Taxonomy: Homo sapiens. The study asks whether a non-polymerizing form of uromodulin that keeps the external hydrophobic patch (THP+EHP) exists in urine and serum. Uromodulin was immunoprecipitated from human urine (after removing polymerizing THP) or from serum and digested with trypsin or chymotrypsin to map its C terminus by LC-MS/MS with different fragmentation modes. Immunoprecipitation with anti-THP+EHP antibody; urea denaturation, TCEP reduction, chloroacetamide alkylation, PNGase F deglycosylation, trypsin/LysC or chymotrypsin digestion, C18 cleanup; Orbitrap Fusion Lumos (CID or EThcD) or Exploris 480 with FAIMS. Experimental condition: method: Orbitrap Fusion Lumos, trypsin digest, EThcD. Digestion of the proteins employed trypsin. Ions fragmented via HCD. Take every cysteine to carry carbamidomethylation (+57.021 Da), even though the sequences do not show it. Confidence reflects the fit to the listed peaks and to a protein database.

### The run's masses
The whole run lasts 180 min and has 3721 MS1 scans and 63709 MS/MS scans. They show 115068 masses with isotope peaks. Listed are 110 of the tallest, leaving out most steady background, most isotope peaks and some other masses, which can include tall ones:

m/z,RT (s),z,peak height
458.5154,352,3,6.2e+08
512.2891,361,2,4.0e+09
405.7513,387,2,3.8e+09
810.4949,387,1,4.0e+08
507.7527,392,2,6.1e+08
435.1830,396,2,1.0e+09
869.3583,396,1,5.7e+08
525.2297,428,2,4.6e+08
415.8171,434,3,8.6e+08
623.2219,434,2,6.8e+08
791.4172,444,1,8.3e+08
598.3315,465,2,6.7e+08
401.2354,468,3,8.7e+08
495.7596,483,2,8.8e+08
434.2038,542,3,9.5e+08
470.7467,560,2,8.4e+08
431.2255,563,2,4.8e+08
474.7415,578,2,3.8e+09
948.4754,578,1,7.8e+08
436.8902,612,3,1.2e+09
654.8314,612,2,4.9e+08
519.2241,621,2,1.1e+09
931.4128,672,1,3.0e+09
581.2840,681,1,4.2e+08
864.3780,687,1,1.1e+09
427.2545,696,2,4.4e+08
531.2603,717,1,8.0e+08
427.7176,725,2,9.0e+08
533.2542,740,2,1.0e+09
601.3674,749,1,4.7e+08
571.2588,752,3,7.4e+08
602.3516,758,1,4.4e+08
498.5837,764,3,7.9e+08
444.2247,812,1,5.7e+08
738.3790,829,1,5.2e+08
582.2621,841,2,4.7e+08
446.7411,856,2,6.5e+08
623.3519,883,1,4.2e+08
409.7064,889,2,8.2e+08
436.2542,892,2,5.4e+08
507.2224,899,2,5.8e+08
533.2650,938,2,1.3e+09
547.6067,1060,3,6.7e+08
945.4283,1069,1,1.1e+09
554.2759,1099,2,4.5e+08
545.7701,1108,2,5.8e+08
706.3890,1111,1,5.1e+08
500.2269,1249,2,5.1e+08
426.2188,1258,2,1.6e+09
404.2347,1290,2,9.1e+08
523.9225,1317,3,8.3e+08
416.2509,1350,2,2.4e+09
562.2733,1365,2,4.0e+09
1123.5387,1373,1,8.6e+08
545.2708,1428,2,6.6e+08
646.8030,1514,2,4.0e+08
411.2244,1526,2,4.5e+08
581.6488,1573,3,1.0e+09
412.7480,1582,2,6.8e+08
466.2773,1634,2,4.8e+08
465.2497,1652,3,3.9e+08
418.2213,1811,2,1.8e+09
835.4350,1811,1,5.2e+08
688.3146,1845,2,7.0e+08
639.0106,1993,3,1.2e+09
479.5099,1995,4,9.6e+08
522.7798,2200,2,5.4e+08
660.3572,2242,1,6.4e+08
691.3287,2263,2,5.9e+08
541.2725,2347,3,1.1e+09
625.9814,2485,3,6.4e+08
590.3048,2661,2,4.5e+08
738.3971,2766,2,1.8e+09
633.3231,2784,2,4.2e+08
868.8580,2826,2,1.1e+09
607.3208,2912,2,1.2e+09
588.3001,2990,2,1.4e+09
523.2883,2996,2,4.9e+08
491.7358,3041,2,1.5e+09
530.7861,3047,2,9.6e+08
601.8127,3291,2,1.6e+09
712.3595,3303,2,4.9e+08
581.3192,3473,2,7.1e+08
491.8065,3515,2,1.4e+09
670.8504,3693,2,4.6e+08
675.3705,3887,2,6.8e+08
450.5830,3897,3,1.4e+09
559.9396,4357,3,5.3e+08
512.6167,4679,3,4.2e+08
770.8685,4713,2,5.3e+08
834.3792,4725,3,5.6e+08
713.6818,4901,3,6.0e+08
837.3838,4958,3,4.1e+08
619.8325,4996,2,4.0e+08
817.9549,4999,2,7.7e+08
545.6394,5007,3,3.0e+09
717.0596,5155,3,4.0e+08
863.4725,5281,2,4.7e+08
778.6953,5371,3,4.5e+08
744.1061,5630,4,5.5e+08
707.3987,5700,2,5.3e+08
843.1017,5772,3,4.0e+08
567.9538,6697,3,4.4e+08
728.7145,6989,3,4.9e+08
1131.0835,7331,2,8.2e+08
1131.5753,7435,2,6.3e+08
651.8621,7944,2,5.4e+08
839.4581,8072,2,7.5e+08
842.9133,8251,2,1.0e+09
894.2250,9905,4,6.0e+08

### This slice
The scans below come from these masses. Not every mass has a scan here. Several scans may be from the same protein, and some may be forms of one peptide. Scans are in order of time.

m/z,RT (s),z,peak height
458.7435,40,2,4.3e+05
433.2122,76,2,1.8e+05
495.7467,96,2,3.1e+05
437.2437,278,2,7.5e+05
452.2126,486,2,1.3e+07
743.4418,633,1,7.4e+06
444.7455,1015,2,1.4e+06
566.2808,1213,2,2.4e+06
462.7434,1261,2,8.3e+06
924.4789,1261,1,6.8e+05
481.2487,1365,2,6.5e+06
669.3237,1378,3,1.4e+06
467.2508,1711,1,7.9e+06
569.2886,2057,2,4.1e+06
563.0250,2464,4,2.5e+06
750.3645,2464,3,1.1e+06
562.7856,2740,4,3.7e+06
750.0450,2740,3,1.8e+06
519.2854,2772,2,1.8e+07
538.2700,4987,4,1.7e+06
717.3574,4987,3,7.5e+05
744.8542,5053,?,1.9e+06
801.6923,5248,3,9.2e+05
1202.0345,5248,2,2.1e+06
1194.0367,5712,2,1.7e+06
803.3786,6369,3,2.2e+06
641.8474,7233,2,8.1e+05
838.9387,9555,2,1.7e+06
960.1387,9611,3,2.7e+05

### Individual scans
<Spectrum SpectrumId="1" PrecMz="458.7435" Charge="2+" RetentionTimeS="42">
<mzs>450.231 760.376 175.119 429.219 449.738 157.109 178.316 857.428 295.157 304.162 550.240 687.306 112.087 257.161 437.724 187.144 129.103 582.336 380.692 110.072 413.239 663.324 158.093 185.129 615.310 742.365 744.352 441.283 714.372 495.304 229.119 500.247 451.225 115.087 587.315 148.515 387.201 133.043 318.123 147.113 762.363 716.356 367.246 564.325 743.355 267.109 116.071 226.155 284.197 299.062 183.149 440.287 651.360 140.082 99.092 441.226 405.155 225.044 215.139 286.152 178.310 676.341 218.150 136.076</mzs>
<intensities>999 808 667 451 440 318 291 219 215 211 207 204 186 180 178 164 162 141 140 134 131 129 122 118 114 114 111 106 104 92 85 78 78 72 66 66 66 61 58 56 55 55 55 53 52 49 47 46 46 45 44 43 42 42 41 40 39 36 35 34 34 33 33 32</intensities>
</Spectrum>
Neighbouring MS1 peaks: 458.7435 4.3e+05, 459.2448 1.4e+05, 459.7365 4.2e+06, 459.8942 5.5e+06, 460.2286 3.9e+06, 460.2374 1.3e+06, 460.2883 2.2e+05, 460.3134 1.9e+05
Leading candidate: RPIGASCR
Conf.: 99%
Peaks accounted for: 175.119 y1 | 550.240 y5 | 663.324 y6 | 760.376 y7 | 380.692 y7^2 | 367.246 b3 | 495.304 b5 | 582.336 b6 | 742.365 b7 | 157.109 y1-H2O | 158.093 y1-NH3 | 318.123 y2-NH3 | 405.155 y3-NH3 | 267.109 y5-NH3^2 | 743.355 y7-NH3 | 564.325 b6-H2O | 714.372 a7 | 449.738 precursor-H2O^2 | 450.231 precursor-NH3^2 | 112.087 imm(R-NH3) | 133.043 imm(C(cam))

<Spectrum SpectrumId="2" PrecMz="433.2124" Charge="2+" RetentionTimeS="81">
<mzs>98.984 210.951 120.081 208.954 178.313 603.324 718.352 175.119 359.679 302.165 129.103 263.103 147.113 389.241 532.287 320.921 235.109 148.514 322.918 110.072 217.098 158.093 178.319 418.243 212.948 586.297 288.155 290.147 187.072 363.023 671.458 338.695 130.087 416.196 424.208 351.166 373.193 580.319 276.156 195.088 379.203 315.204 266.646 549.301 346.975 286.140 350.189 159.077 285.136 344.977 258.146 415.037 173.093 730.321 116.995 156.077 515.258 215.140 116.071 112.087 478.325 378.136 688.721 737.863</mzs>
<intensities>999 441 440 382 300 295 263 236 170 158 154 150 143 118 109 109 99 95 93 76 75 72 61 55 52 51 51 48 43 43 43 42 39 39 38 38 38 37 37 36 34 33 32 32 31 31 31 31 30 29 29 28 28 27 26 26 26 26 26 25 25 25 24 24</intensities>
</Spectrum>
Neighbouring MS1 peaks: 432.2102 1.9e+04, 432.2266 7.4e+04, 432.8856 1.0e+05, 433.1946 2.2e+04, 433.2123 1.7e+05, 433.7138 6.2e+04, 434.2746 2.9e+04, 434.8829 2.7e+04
Leading candidate: FDANKDR
Conf.: 99%
Peaks accounted for: 175.119 y1 | 290.147 y2 | 418.243 y3 | 532.287 y4 | 266.646 y4^2 | 603.324 y5 | 302.165 y5^2 | 718.352 y6 | 359.679 y6^2 | 263.103 b2 | 158.093 y1-NH3 | 515.258 y4-NH3 | 586.297 y5-NH3 | 351.166 y6-NH3^2 | 235.109 a2 | 424.208 precursor-H2O^2 | 112.087 imm(R-NH3) | 120.081 imm(F)

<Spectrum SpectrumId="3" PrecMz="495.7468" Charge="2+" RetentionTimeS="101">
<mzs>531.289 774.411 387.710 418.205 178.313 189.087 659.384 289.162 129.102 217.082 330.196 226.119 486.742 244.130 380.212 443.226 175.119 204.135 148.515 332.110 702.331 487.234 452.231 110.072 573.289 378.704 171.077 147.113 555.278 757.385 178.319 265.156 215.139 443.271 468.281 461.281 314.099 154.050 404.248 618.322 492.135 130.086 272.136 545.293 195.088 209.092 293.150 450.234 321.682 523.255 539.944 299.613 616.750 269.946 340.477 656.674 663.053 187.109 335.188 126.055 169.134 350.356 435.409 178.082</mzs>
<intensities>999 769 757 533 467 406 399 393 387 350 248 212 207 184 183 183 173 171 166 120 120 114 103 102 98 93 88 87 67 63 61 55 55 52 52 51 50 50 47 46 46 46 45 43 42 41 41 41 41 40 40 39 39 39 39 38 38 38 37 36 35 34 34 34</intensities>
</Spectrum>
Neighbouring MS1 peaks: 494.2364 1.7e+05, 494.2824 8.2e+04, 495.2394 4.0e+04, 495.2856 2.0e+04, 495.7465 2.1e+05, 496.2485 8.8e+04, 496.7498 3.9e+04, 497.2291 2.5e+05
Leading candidate: SEDKLENR
Conf.: 99%
Peaks accounted for: 175.119 y1 | 289.162 y2 | 418.205 y3 | 531.289 y4 | 659.384 y5 | 330.196 y5^2 | 774.411 y6 | 387.710 y6^2 | 452.231 y7^2 | 217.082 b2 | 332.110 b3 | 573.289 b5 | 702.331 b6 | 272.136 y2-NH3 | 321.682 y5-NH3^2 | 757.385 y6-NH3 | 378.704 y6-H2O^2 | 443.226 y7-H2O^2 | 314.099 b3-H2O | 555.278 b5-H2O | 189.087 a2 | 545.293 a5 | 486.742 precursor-H2O^2 | 487.234 precursor-NH3^2 | 244.130 int(DK)

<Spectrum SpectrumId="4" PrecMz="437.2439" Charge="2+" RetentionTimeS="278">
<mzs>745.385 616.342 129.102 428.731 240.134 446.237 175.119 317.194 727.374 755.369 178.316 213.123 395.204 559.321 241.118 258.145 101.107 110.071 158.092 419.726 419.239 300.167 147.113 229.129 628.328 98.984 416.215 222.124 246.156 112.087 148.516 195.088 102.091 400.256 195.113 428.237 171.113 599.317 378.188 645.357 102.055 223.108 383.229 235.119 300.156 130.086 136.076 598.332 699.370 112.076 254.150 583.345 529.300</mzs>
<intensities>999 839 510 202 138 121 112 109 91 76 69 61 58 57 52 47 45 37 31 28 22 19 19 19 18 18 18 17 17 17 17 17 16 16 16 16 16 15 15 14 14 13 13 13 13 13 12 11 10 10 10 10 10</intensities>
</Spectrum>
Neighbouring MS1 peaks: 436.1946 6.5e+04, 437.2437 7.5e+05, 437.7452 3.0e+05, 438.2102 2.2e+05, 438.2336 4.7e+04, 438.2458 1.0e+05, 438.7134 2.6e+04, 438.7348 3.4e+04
Leading candidate: KEGLEAAR
Conf.: 99%
Peaks accounted for: 175.119 y1 | 246.156 y2 | 317.194 y3 | 446.237 y4 | 559.321 y5 | 616.342 y6 | 745.385 y7 | 258.145 b2 | 628.328 b6 | 699.370 b7 | 158.092 y1-NH3 | 229.129 y2-NH3 | 300.167 y3-NH3 | 598.332 y6-H2O | 599.317 y6-NH3 | 727.374 y7-H2O | 240.134 b2-H2O | 241.118 b2-NH3 | 101.107 a1 | 428.237 precursor-H2O^2 | 428.731 precursor-NH3^2 | 171.113 int(GL) | 300.156 int(EGL) | 102.055 imm(E) | 112.087 imm(R-NH3)

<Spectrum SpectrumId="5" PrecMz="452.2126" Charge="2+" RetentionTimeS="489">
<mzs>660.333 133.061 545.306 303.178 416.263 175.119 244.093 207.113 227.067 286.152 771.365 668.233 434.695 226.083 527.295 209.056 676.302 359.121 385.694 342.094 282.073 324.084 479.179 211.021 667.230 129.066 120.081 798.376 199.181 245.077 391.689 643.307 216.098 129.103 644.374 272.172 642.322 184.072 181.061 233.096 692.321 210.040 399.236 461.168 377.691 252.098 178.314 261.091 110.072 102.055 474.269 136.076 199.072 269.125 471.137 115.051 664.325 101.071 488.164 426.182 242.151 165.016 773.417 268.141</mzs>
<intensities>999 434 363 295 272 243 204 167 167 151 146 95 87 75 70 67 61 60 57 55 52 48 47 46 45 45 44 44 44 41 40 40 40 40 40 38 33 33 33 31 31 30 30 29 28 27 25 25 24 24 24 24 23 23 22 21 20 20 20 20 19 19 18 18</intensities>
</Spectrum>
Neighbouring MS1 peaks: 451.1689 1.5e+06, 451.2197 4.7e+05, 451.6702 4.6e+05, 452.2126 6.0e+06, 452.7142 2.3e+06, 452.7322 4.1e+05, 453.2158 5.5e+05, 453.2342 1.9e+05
Leading candidate: DQDEIQR
Conf.: 99%
Peaks accounted for: 175.119 y1 | 303.178 y2 | 416.263 y3 | 545.306 y4 | 660.333 y5 | 244.093 b2 | 359.121 b3 | 488.164 b4 | 286.152 y2-NH3 | 399.236 y3-NH3 | 527.295 y4-H2O | 642.322 y5-H2O | 643.307 y5-NH3 | 771.365 y6-NH3 | 385.694 y6-H2O^2 | 226.083 b2-H2O | 227.067 b2-NH3 | 342.094 b3-NH3 | 471.137 b4-NH3 | 216.098 a2 | 242.151 int(IQ) | 245.077 int(DE) | 101.071 imm(Q) | 102.055 imm(E)

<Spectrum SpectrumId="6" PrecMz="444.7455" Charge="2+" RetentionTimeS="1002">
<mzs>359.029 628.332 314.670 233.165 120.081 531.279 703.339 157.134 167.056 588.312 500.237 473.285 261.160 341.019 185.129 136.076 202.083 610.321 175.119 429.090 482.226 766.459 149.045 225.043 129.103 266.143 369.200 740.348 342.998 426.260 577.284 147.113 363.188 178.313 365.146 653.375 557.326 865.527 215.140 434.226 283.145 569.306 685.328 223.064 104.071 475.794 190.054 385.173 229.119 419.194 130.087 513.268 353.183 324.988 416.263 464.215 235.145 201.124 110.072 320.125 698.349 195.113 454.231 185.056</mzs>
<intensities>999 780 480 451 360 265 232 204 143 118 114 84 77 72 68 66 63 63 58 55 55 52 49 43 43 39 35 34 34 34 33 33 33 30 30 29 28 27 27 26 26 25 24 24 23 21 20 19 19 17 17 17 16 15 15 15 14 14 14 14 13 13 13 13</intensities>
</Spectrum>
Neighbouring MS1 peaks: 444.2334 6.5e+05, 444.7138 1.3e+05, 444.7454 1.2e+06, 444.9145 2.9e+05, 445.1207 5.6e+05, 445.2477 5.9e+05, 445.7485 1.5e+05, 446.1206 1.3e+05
Leading candidate: FLPPASEK
Conf.: 99%
Peaks accounted for: 147.113 y1 | 363.188 y3 | 434.226 y4 | 531.279 y5 | 266.143 y5^2 | 628.332 y6 | 314.670 y6^2 | 261.160 b2 | 129.103 y1-H2O | 130.087 y1-NH3 | 513.268 y5-H2O | 610.321 y6-H2O | 233.165 a2 | 195.113 int(PP) | 353.183 int(PPAS) | 385.173 int(PASE) | 482.226 int(PPASE) | 120.081 imm(F)

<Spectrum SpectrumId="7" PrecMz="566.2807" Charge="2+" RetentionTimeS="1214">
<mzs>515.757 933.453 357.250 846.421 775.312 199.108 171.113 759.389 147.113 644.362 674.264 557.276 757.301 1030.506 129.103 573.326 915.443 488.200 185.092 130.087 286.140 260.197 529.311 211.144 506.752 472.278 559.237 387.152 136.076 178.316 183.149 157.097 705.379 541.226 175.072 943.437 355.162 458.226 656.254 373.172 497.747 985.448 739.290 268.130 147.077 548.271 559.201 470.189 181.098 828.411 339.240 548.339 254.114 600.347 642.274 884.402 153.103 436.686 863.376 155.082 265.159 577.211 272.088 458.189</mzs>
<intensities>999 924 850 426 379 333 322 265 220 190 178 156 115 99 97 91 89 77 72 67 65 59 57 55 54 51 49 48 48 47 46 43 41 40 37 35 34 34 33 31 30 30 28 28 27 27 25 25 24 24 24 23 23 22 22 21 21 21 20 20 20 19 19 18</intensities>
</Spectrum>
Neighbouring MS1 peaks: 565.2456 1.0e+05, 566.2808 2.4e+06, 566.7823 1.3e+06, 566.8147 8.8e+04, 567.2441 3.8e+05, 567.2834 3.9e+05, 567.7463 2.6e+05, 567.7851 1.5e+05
Leading candidate: TPSSEESGPLK
Conf.: 60%
Competing matches: TPSSEESGLPK (prob. 10%)
Two adjacent residues could be the other way round.
Peaks accounted for (first sequence): 147.113 y1 | 260.197 y2 | 357.250 y3 | 759.389 y7 | 846.421 y8 | 933.453 y9 | 1030.506 y10 | 515.757 y10^2 | 199.108 b2 | 286.140 b3 | 373.172 b4 | 775.312 b8 | 985.448 b10 | 129.103 y1-H2O | 130.087 y1-NH3 | 339.240 y3-H2O | 828.411 y8-H2O | 915.443 y9-H2O | 458.226 y9-H2O^2 | 506.752 y10-H2O^2 | 181.098 b2-H2O | 268.130 b3-H2O | 355.162 b4-H2O | 757.301 b8-H2O | 171.113 a2 | 557.276 precursor-H2O^2 | 147.077 int(SS-CO) | 155.082 int(GP) | 157.097 int(PS-CO) | 175.072 int(SS) | 183.149 int(PL-CO) | 185.092 int(PS) | 211.144 int(PL)

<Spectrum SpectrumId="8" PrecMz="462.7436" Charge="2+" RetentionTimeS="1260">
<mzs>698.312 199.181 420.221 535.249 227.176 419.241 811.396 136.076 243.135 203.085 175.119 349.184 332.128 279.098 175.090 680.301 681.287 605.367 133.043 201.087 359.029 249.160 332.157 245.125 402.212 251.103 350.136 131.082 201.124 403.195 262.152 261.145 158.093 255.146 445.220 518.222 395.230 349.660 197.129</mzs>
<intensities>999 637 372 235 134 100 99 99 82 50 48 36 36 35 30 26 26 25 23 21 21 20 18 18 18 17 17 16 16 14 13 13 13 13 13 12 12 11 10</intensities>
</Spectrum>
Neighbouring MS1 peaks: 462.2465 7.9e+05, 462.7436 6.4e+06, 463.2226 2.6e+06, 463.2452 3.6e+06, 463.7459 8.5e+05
Leading candidate: LIYDASSR
Conf.: 99%
Peaks accounted for: 175.119 y1 | 262.152 y2 | 349.184 y3 | 420.221 y4 | 535.249 y5 | 698.312 y6 | 349.660 y6^2 | 811.396 y7 | 227.176 b2 | 158.093 y1-NH3 | 245.125 y2-NH3 | 332.157 y3-NH3 | 402.212 y4-H2O | 403.195 y4-NH3 | 518.222 y5-NH3 | 680.301 y6-H2O | 681.287 y6-NH3 | 199.181 a2 | 251.103 int(YD-CO) | 279.098 int(YD) | 350.136 int(YDA) | 136.076 imm(Y)

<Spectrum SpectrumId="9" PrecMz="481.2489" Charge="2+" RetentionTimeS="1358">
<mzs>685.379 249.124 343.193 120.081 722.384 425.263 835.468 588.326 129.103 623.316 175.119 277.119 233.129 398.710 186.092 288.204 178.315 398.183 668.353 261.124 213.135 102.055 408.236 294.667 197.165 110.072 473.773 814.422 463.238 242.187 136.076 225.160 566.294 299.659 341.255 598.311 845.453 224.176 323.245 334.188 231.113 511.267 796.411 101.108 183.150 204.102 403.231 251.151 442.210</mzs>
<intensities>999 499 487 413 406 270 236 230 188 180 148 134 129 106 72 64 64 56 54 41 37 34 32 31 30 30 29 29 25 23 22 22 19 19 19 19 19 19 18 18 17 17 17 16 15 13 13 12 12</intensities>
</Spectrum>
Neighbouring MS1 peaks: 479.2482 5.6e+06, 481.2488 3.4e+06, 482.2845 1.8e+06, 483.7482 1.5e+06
Leading candidate: FEPYHIR
Conf.: 99%
Peaks accounted for: 175.119 y1 | 288.204 y2 | 425.263 y3 | 588.326 y4 | 294.667 y4^2 | 685.379 y5 | 343.193 y5^2 | 814.422 y6 | 277.119 b2 | 408.236 y3-NH3 | 668.353 y5-NH3 | 796.411 y6-H2O | 398.710 y6-H2O^2 | 249.124 a2 | 233.129 int(PY-CO) | 251.151 int(HI) | 261.124 int(PY) | 398.183 int(PYH) | 511.267 int(PYHI) | 102.055 imm(E) | 110.072 imm(H) | 120.081 imm(F) | 136.076 imm(Y)

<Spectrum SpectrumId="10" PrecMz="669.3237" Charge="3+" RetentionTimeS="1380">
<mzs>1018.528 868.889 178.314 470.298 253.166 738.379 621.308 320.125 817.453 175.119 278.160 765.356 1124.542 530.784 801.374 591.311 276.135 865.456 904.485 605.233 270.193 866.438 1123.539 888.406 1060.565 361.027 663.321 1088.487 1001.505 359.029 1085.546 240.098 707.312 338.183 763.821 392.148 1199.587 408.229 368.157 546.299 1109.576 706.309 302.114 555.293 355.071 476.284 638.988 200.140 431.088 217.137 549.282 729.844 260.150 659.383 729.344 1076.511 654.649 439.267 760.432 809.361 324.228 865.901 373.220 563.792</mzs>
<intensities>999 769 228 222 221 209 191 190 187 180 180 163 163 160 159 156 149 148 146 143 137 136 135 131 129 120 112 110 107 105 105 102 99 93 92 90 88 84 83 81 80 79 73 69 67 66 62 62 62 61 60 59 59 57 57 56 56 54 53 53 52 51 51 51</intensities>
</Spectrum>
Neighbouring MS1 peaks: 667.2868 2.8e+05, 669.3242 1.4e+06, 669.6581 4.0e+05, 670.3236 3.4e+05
Leading candidate: LRPIGASCRDDSECITR
Conf.: 99%
Peaks accounted for: 175.119 y1 | 549.282 y4 | 765.356 y6 | 763.821 y13^2 | 868.889 y15^2 | 270.193 b2 | 563.792 b10^2 | 621.308 b11^2 | 729.344 b13^2 | 809.361 b14^2 | 865.901 b15^2 | 253.166 b2-NH3 | 663.321 precursor-H2O^3 | 729.844 b13^2 iso1

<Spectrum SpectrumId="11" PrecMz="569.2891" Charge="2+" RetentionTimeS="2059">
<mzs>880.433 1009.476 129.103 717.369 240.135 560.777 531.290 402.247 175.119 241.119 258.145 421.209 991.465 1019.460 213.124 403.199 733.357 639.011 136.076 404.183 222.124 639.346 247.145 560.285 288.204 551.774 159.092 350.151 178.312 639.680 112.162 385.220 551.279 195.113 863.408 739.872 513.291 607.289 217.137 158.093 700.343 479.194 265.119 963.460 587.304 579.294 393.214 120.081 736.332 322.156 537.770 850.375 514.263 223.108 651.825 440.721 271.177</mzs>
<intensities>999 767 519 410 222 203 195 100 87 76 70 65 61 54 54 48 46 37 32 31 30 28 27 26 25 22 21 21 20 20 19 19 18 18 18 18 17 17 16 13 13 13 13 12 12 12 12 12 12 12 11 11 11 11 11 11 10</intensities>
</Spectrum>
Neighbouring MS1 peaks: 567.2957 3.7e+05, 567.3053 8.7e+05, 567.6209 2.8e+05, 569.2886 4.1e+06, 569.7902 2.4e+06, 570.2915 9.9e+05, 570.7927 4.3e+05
Leading candidate: KEYWENLR
Conf.: 99%
Peaks accounted for: 175.119 y1 | 288.204 y2 | 402.247 y3 | 531.290 y4 | 717.369 y5 | 880.433 y6 | 440.721 y6^2 | 1009.476 y7 | 258.145 b2 | 421.209 b3 | 607.289 b4 | 736.332 b5 | 850.375 b6 | 963.460 b7 | 158.093 y1-NH3 | 271.177 y2-NH3 | 385.220 y3-NH3 | 514.263 y4-NH3 | 700.343 y5-NH3 | 863.408 y6-NH3 | 991.465 y7-H2O | 240.135 b2-H2O | 241.119 b2-NH3 | 403.199 b3-H2O | 404.183 b3-NH3 | 393.214 a3 | 579.294 a4 | 560.285 precursor-H2O^2 | 560.777 precursor-NH3^2 | 322.156 int(YW-CO) | 350.151 int(YW) | 479.194 int(EYW) | 136.076 imm(Y) | 159.092 imm(W)

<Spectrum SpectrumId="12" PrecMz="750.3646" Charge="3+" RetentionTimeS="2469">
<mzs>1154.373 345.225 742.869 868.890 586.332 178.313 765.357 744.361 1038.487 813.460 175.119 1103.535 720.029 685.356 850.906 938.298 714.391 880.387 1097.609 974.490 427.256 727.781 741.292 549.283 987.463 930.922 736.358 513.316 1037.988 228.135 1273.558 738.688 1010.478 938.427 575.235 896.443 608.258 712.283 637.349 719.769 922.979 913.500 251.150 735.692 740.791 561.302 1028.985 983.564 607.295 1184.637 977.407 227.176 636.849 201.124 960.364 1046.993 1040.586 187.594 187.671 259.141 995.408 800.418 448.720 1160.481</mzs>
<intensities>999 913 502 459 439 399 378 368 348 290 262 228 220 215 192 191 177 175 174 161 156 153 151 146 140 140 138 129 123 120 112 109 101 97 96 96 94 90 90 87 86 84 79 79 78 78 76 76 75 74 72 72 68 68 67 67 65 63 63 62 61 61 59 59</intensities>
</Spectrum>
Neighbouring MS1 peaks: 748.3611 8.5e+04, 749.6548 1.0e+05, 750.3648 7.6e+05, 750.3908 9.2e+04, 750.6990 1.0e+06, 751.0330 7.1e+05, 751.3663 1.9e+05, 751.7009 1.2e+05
Relative to scan 10, this peptide measures about 243.12 Da heavier. Shared peaks include scan 10's y1, y4, y6 and y15^2. Shifted by that mass, divided by the ion's charge: scan 10's b2 to 513.316 (b5 here), b10^2 to 685.356 (b13^2 here), b11^2 to 742.869 (b14^2 here), b13^2 to 850.906 (b16^2 here), b14^2 to 930.922 (b17^2 here).
Leading candidate: GVSLRPIGASCRDDSECITR
Conf.: 90%
Peaks accounted for: 175.119 y1 | 549.283 y4 | 765.357 y6 | 880.387 y7 | 995.408 y8 | 868.890 y15^2 | 1046.993 y18^2 | 513.316 b5 | 685.356 b13^2 | 742.869 b14^2 | 850.906 b16^2 | 930.922 b17^2 | 987.463 b18^2 | 1037.988 b19^2 | 259.141 y2-NH3 | 977.407 y8-H2O | 938.427 y16-NH3^2 | 1038.487 y18-NH3^2 | 1028.985 b19-H2O^2 | 744.361 precursor-H2O^3

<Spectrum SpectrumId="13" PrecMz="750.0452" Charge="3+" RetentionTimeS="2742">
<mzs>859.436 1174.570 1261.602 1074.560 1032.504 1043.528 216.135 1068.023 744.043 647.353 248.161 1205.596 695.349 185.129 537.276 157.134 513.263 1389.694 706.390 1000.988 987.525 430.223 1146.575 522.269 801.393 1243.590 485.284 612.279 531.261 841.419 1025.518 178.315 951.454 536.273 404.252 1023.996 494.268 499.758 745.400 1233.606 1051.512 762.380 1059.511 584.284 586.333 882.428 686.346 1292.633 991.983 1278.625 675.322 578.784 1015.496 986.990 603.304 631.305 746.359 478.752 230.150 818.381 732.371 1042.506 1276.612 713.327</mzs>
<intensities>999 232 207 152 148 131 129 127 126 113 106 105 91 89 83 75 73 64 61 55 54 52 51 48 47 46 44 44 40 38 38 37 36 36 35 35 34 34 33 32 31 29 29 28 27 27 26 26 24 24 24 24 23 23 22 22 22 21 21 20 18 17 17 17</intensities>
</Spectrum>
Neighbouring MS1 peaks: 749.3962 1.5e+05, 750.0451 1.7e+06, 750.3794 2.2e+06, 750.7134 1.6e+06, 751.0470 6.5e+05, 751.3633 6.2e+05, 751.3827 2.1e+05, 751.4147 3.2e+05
Leading candidate: IASGRPYNPSMSKPDGWGVTK
Conf.: 99%
Peaks accounted for: 248.161 y2 | 404.252 y4 | 647.353 y6 | 762.380 y7 | 987.525 y9 | 494.268 y9^2 | 1074.560 y10 | 1205.596 y11 | 603.304 y11^2 | 1292.633 y12 | 882.428 y16^2 | 1032.504 y19^2 | 1068.023 y20^2 | 185.129 b2 | 485.284 b5 | 745.400 b7 | 859.436 b8 | 430.223 b8^2 | 478.752 b9^2 | 1043.528 b10 | 522.269 b10^2 | 1174.570 b11 | 1261.602 b12 | 631.305 b12^2 | 1389.694 b13 | 695.349 b13^2 | 801.393 b15^2 | 951.454 b18^2 | 1000.988 b19^2 | 1051.512 b20^2 | 230.150 y2-H2O | 1023.996 y19-NH3^2 | 1059.511 y20-NH3^2 | 1025.518 b10-H2O | 513.263 b10-H2O^2 | 578.784 b11-H2O^2 | 1243.590 b12-H2O | 686.346 b13-H2O^2 | 991.983 b19-H2O^2 | 1042.506 b20-H2O^2 | 157.134 a2 | 1146.575 a11 | 1233.606 a12 | 744.043 precursor-H2O^3 | 216.135 int(SK) | 531.261 int(PSMSK) | 612.279 int(PDGWGV)

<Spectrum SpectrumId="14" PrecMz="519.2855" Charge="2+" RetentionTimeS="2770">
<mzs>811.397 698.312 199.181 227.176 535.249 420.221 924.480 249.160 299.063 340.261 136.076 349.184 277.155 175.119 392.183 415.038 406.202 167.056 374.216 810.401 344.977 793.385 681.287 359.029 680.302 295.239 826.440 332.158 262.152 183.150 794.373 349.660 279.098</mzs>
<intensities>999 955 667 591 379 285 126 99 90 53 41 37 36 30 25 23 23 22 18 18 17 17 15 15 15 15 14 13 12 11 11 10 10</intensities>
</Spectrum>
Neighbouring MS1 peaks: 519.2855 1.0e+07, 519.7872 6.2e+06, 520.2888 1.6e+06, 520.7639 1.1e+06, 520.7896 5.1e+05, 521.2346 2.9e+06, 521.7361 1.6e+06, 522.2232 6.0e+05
Relative to scan 8, this peptide measures about 113.08 Da heavier. Recurring here: scan 8's y1, y2, y3, y4, y5, y6, y6^2 and y7.
Leading candidate: LLIYDASSR
Conf.: 99%
Peaks accounted for: 175.119 y1 | 262.152 y2 | 349.184 y3 | 420.221 y4 | 535.249 y5 | 698.312 y6 | 349.660 y6^2 | 811.397 y7 | 406.202 y7^2 | 924.480 y8 | 227.176 b2 | 340.261 b3 | 332.158 y3-NH3 | 680.302 y6-H2O | 681.287 y6-NH3 | 793.385 y7-H2O | 794.373 y7-NH3 | 199.181 a2 | 249.160 int(IY-CO) | 277.155 int(IY) | 279.098 int(YD) | 392.183 int(IYD) | 136.076 imm(Y)

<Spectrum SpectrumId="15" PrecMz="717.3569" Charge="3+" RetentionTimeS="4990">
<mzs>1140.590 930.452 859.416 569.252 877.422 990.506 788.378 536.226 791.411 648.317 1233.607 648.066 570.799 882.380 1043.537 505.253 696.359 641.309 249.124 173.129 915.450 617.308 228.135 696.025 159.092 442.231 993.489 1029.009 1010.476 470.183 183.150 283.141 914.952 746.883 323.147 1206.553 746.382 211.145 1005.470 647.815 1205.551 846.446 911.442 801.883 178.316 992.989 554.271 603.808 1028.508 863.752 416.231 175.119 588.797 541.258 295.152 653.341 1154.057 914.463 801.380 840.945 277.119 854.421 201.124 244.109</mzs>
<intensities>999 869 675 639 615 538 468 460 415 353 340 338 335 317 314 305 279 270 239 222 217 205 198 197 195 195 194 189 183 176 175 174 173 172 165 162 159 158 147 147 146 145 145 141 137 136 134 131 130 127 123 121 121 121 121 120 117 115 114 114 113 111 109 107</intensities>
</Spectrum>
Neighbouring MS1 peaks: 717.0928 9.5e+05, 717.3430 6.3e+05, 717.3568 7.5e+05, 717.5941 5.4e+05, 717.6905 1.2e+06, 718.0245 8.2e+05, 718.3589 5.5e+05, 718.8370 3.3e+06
Leading candidate: GAGHM[Oxidation]VPTDKPLAAFTMFSR
Conf.: 99%
Peaks accounted for: 175.119 y1 | 641.309 y5 | 788.378 y6 | 859.416 y7 | 930.452 y8 | 1043.537 y9 | 1140.590 y10 | 570.799 y10^2 | 791.411 y14^2 | 840.945 y15^2 | 914.463 y16^2 | 323.147 b4 | 470.183 b5 | 569.252 b6 | 882.380 b9 | 1010.476 b10 | 554.271 b11^2 | 505.253 b6-CH4SO | 746.382 b15-H2O^2 | 295.152 a4 | 541.258 a6 | 696.025 precursor-CH4SO^3 | 183.150 int(PL-CO) | 211.145 int(PL) | 249.124 int(FT) | 442.231 int(PTDK) | 696.359 precursor-CH4SO^3 iso1 | 746.883 b15-H2O^2 iso1

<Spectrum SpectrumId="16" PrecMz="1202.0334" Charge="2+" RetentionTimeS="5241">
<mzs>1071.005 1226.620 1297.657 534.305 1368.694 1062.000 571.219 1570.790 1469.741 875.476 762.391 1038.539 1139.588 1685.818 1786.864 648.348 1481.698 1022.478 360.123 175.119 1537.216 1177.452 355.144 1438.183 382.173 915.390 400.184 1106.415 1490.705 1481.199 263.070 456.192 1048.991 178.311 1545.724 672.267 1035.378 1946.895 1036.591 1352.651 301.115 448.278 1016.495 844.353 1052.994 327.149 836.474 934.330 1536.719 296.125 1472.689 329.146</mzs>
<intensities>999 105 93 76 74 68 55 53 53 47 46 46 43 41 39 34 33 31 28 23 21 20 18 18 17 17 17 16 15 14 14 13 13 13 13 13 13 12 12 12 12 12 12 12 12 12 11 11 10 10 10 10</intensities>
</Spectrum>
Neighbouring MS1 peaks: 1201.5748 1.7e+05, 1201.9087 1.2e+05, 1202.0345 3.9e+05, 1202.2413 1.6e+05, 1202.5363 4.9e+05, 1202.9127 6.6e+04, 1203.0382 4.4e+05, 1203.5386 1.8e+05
Leading candidate: M[Oxidation]DPPCTN[Deamidated]TTAASTYLNNPYVR
Conf.: 99%
Peaks accounted for: 175.119 y1 | 534.305 y4 | 648.348 y5 | 762.391 y6 | 875.476 y7 | 1038.539 y8 | 1139.588 y9 | 1226.620 y10 | 1297.657 y11 | 1368.694 y12 | 1469.741 y13 | 1570.790 y14 | 1685.818 y15 | 1786.864 y16 | 1946.895 y17 | 1022.478 y18^2 | 1071.005 y19^2 | 263.070 b2 | 360.123 b3 | 934.330 b8 | 1035.378 b9 | 1106.415 b10 | 1177.452 b11 | 1062.000 y19-H2O^2 | 296.125 b3-CH4SO | 355.144 int(PPC) | 456.192 int(PPCT) | 571.219 int(PPCTN[Deamidated]) | 672.267 int(PPCTN[Deamidated]T)

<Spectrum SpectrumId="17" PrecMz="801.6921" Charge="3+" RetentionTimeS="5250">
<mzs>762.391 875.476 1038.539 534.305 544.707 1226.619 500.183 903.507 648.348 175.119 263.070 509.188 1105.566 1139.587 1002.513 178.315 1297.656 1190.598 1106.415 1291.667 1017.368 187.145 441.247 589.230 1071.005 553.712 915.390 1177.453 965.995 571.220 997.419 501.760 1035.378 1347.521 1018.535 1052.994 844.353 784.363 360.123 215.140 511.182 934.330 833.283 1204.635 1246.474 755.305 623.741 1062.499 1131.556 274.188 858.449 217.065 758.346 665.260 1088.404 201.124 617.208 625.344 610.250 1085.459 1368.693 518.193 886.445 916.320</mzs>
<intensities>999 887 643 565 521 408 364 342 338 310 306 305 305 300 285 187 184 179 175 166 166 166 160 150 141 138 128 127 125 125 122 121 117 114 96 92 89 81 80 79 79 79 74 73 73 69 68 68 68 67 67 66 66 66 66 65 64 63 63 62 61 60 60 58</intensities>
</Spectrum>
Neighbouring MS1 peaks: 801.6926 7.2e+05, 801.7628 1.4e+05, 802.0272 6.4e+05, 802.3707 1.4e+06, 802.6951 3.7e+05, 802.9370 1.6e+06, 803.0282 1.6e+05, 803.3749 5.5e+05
The same neutral mass as scan 16, in a different charge state and at about the same time. The peaks in common include that scan's y6, y7, y8, y9, y10, y11, y12 and y19^2.
Leading candidate: M[Oxidation]DPPCTN[Deamidated]TTAASTYLNNPYVR
Conf.: 95%
Peaks accounted for: 175.119 y1 | 274.188 y2 | 534.305 y4 | 648.348 y5 | 762.391 y6 | 875.476 y7 | 1038.539 y8 | 1139.587 y9 | 1226.619 y10 | 1297.656 y11 | 1368.693 y12 | 1071.005 y19^2 | 263.070 b2 | 360.123 b3 | 617.208 b5 | 833.283 b7 | 934.330 b8 | 1035.378 b9 | 1106.415 b10 | 1177.453 b11 | 858.449 y7-NH3 | 1062.499 y19-NH3^2 | 916.320 b8-H2O | 1017.368 b9-H2O | 1088.404 b10-H2O | 1246.474 b12-H2O | 1347.521 b13-H2O | 571.220 int(PPCTN[Deamidated])

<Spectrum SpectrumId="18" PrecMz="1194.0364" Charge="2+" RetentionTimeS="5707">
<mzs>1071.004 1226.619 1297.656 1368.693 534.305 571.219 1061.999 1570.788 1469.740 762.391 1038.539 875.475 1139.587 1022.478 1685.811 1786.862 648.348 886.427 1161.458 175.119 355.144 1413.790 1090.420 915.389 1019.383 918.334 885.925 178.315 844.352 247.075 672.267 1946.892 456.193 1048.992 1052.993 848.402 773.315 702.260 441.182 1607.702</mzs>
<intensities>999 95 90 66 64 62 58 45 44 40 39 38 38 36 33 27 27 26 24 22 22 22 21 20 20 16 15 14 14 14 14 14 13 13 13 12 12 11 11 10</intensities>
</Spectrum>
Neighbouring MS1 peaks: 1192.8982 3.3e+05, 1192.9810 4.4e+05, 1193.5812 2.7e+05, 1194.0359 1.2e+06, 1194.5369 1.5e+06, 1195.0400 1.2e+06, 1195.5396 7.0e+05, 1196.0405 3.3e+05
Against scan 16, the neutral mass is about 15.99 Da lighter. Shared peaks include that scan's y12, y13, y14, y15, y16, y17, y18^2 and y19^2. Moved by the same mass: that scan's b2 to 247.075, b8 to 918.334, b9 to 1019.383, b10 to 1090.420, b11 to 1161.458.
Leading candidate: MDPPCTN[Deamidated]TTAASTYLNNPYVR
Conf.: 99%
Peaks accounted for: 175.119 y1 | 534.305 y4 | 648.348 y5 | 762.391 y6 | 875.475 y7 | 1038.539 y8 | 1139.587 y9 | 1226.619 y10 | 1297.656 y11 | 1368.693 y12 | 1469.740 y13 | 1570.788 y14 | 1685.811 y15 | 1786.862 y16 | 1946.892 y17 | 1022.478 y18^2 | 1071.004 y19^2 | 247.075 b2 | 441.182 b4 | 702.260 b6 | 918.334 b8 | 1019.383 b9 | 1090.420 b10 | 1161.458 b11 | 1061.999 y19-H2O^2 | 355.144 int(PPC) | 456.193 int(PPCT) | 571.219 int(PPCTN[Deamidated]) | 672.267 int(PPCTN[Deamidated]T)

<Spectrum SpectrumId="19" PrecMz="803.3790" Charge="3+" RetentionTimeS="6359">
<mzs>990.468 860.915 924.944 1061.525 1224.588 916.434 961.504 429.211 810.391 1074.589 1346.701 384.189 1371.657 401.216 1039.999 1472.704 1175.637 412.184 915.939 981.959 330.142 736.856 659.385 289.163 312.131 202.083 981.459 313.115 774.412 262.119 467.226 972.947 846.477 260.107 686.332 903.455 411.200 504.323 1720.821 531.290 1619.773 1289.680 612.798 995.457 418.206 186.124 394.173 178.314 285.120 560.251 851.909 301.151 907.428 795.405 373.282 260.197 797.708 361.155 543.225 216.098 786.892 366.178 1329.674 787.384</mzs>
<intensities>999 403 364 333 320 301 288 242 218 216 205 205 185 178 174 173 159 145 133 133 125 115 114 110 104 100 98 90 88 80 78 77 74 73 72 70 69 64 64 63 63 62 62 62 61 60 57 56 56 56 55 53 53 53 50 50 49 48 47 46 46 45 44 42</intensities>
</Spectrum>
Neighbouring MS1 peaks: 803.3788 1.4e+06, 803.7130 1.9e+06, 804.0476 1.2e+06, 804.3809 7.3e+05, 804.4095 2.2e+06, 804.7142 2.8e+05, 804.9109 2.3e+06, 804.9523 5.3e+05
Relative to scan 3, this peptide measures about 1417.64 Da heavier. Shared peaks include that scan's y2, y3, y4, y5 and y6.
Leading candidate: AGSNVMQTFTFYASEDKLENR
Conf.: 99%
Peaks accounted for: 289.163 y2 | 418.206 y3 | 531.290 y4 | 659.385 y5 | 774.412 y6 | 903.455 y7 | 1061.525 y9 | 1224.588 y10 | 612.798 y10^2 | 1371.657 y11 | 686.332 y11^2 | 1472.704 y12 | 736.856 y12^2 | 1619.773 y13 | 810.391 y13^2 | 1720.821 y14 | 860.915 y14^2 | 924.944 y15^2 | 1039.999 y17^2 | 216.098 b3 | 330.142 b4 | 429.211 b5 | 560.251 b6 | 851.909 y14-H2O^2 | 915.939 y15-H2O^2 | 916.434 y15-NH3^2 | 981.459 y16-H2O^2 | 981.959 y16-NH3^2 | 312.131 b4-H2O | 313.115 b4-NH3 | 411.200 b5-H2O | 412.184 b5-NH3 | 543.225 b6-NH3 | 401.216 a5 | 797.708 precursor-NH3^3 | 202.083 int(SN) | 260.107 int(MQ) | 301.151 int(SNV) | 361.155 int(MQT)

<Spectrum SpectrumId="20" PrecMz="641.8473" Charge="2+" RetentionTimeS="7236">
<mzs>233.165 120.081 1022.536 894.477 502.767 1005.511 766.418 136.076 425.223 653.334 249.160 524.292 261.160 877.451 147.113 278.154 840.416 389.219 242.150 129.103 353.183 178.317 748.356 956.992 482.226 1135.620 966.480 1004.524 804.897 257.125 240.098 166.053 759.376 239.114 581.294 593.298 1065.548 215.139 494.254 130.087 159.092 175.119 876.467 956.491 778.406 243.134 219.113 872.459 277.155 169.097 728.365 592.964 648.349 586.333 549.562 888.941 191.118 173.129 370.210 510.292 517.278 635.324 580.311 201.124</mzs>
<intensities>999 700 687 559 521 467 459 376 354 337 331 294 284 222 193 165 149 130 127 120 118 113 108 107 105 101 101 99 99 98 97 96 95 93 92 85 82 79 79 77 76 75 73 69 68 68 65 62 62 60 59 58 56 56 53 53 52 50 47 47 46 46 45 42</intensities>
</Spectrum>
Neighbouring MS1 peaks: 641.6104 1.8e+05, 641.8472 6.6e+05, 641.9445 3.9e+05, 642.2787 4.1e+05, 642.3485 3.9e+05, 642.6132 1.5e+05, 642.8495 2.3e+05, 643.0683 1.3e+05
Leading candidate: FLQQLEVFMK
Conf.: 99%
Peaks accounted for: 147.113 y1 | 278.154 y2 | 425.223 y3 | 524.292 y4 | 653.334 y5 | 766.418 y6 | 894.477 y7 | 1022.536 y8 | 1135.620 y9 | 261.160 b2 | 389.219 b3 | 517.278 b4 | 129.103 y1-H2O | 130.087 y1-NH3 | 635.324 y5-H2O | 876.467 y7-H2O | 877.451 y7-NH3 | 1004.524 y8-H2O | 1005.511 y8-NH3 | 502.767 y8-H2O^2 | 233.165 a2 | 215.139 int(LE-CO) | 242.150 int(LQ) | 243.134 int(LE) | 257.125 int(QQ) | 370.210 int(LQQ) | 120.081 imm(F)

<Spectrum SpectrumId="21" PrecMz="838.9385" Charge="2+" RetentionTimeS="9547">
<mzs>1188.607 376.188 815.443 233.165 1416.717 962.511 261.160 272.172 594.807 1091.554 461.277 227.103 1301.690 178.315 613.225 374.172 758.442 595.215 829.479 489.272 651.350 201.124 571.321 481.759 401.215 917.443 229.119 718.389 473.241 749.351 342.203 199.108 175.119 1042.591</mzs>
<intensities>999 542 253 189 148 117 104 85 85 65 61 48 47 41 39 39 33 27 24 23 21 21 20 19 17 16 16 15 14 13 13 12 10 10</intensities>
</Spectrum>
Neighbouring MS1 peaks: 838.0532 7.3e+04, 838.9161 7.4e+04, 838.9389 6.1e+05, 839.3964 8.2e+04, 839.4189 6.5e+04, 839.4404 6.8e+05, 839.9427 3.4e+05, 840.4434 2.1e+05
Leading candidate: FIDLPEFPFGLEPR
Conf.: 99%
Peaks accounted for: 175.119 y1 | 272.172 y2 | 401.215 y3 | 571.321 y5 | 718.389 y6 | 815.443 y7 | 962.511 y8 | 481.759 y8^2 | 1091.554 y9 | 1188.607 y10 | 594.807 y10^2 | 1301.690 y11 | 651.350 y11^2 | 1416.717 y12 | 261.160 b2 | 376.188 b3 | 489.272 b4 | 473.241 y8-NH3^2 | 233.165 a2 | 461.277 a4 | 199.108 int(PE-CO) | 201.124 int(ID-CO) | 227.103 int(PE) | 229.119 int(ID) | 342.203 int(IDL) | 374.172 int(PEF)

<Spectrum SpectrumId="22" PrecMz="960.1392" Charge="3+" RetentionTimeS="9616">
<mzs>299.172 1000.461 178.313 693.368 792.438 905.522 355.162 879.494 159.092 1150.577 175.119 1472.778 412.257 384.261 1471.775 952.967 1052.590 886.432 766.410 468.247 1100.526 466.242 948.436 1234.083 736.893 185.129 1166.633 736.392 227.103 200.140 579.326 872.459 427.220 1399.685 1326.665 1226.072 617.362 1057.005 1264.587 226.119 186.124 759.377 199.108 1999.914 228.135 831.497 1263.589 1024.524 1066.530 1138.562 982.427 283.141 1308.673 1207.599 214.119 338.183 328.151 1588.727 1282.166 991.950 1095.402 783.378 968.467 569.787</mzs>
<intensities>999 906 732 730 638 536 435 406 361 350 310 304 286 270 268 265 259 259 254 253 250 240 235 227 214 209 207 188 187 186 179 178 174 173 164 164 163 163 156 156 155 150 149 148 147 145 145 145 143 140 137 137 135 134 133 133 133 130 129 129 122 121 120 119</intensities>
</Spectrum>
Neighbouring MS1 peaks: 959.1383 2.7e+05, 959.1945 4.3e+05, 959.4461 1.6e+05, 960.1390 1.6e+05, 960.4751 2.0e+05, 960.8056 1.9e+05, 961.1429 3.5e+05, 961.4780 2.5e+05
Leading candidate: ALNIPEQLPQWDM[Oxidation]CNFLVNLQYR
Conf.: 99%
Peaks accounted for: 175.119 y1 | 338.183 y2 | 466.242 y3 | 579.326 y4 | 693.368 y5 | 792.438 y6 | 905.522 y7 | 1052.590 y8 | 1166.633 y9 | 1326.665 y10 | 1588.727 y12 | 1999.914 y15 | 1000.461 y15^2 | 1057.005 y16^2 | 1234.083 y19^2 | 185.129 b2 | 299.172 b3 | 412.257 b4 | 766.410 b7 | 879.494 b8 | 968.467 y15-CH4SO^2 | 991.950 y15-NH3^2 | 384.261 a4 | 186.124 int(VN-CO) | 199.108 int(PE-CO) | 200.140 int(LN-CO) | 214.119 int(VN) | 226.119 int(PQ) | 227.103 int(PE) | 228.135 int(LN) | 355.162 int(PEQ) | 468.247 int(IPEQ) | 159.092 imm(W)

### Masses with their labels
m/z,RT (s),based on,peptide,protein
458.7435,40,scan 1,RPIGASCR,LEAP2
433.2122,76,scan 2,FDANKDR,GPI
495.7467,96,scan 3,SEDKLENR,BHMT
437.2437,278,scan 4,KEGLEAAR,BHMT
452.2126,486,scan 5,DQDEIQR,CTSA
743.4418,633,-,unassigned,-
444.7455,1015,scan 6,FLPPASEK,BHMT (or a close relative)
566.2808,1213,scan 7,TPSSEESGPLK (uncertain),-
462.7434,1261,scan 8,LIYDASSR,IGKV3D-20
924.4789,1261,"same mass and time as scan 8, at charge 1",LIYDASSR,IGKV3D-20
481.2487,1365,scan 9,FEPYHIR,BHMT (or a close relative)
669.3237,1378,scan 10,LRPIGASCRDDSECITR,LEAP2
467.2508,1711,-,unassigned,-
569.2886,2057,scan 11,KEYWENLR,BHMT
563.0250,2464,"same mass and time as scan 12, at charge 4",GVSLRPIGASCRDDSECITR,LEAP2
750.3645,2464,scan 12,GVSLRPIGASCRDDSECITR,LEAP2
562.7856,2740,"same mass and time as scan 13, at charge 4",IASGRPYNPSMSKPDGWGVTK,BHMT
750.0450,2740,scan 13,IASGRPYNPSMSKPDGWGVTK,BHMT
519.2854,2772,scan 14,LLIYDASSR,IGKV3D-20
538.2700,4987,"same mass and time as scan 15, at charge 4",GAGHM[Oxidation]VPTDKPLAAFTMFSR,CTSA
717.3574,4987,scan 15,GAGHM[Oxidation]VPTDKPLAAFTMFSR,CTSA
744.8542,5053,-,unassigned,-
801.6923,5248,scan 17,M[Oxidation]DPPCTN[Deamidated]TTAASTYLNNPYVR,CTSA
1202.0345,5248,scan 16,M[Oxidation]DPPCTN[Deamidated]TTAASTYLNNPYVR,CTSA
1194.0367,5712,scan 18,MDPPCTN[Deamidated]TTAASTYLNNPYVR,CTSA
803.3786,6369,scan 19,AGSNVMQTFTFYASEDKLENR,BHMT
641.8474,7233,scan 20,FLQQLEVFMK,BHMT
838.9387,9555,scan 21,FIDLPEFPFGLEPR,BHMT
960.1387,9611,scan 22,ALNIPEQLPQWDM[Oxidation]CNFLVNLQYR,CTSA

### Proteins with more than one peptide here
- Scans 1, 10 and 12: 3 peptides of Liver-expressed antimicrobial peptide 2 (LEAP2, Q969E1). These scans cover residues 44-63 of its 77 residues.
- Scans 3, 4, 6, 9, 11, 13, 19, 20 and 21: 9 peptides of Betaine--homocysteine S-methyltransferase 1 (BHMT, Q93088). These scans cover residues 66-86, 141-150, 232-239, 261-274, 302-308, 320-327 and 349-377 of its 406 residues. 2 of the peptides could also come from a close relative.
- Scans 5, 15, 16, 17, 18 and 22: 4 peptides of Lysosomal protective protein (CTSA, P10619). These scans cover residues 31-37, 327-347, 349-371 and 454-473 of its 480 residues.
- Scans 8 and 14: 2 peptides of Immunoglobulin kappa variable 3D-20 (IGKV3D-20, A0A0C4DH25). These scans cover residues 67-75 of its 116 residues.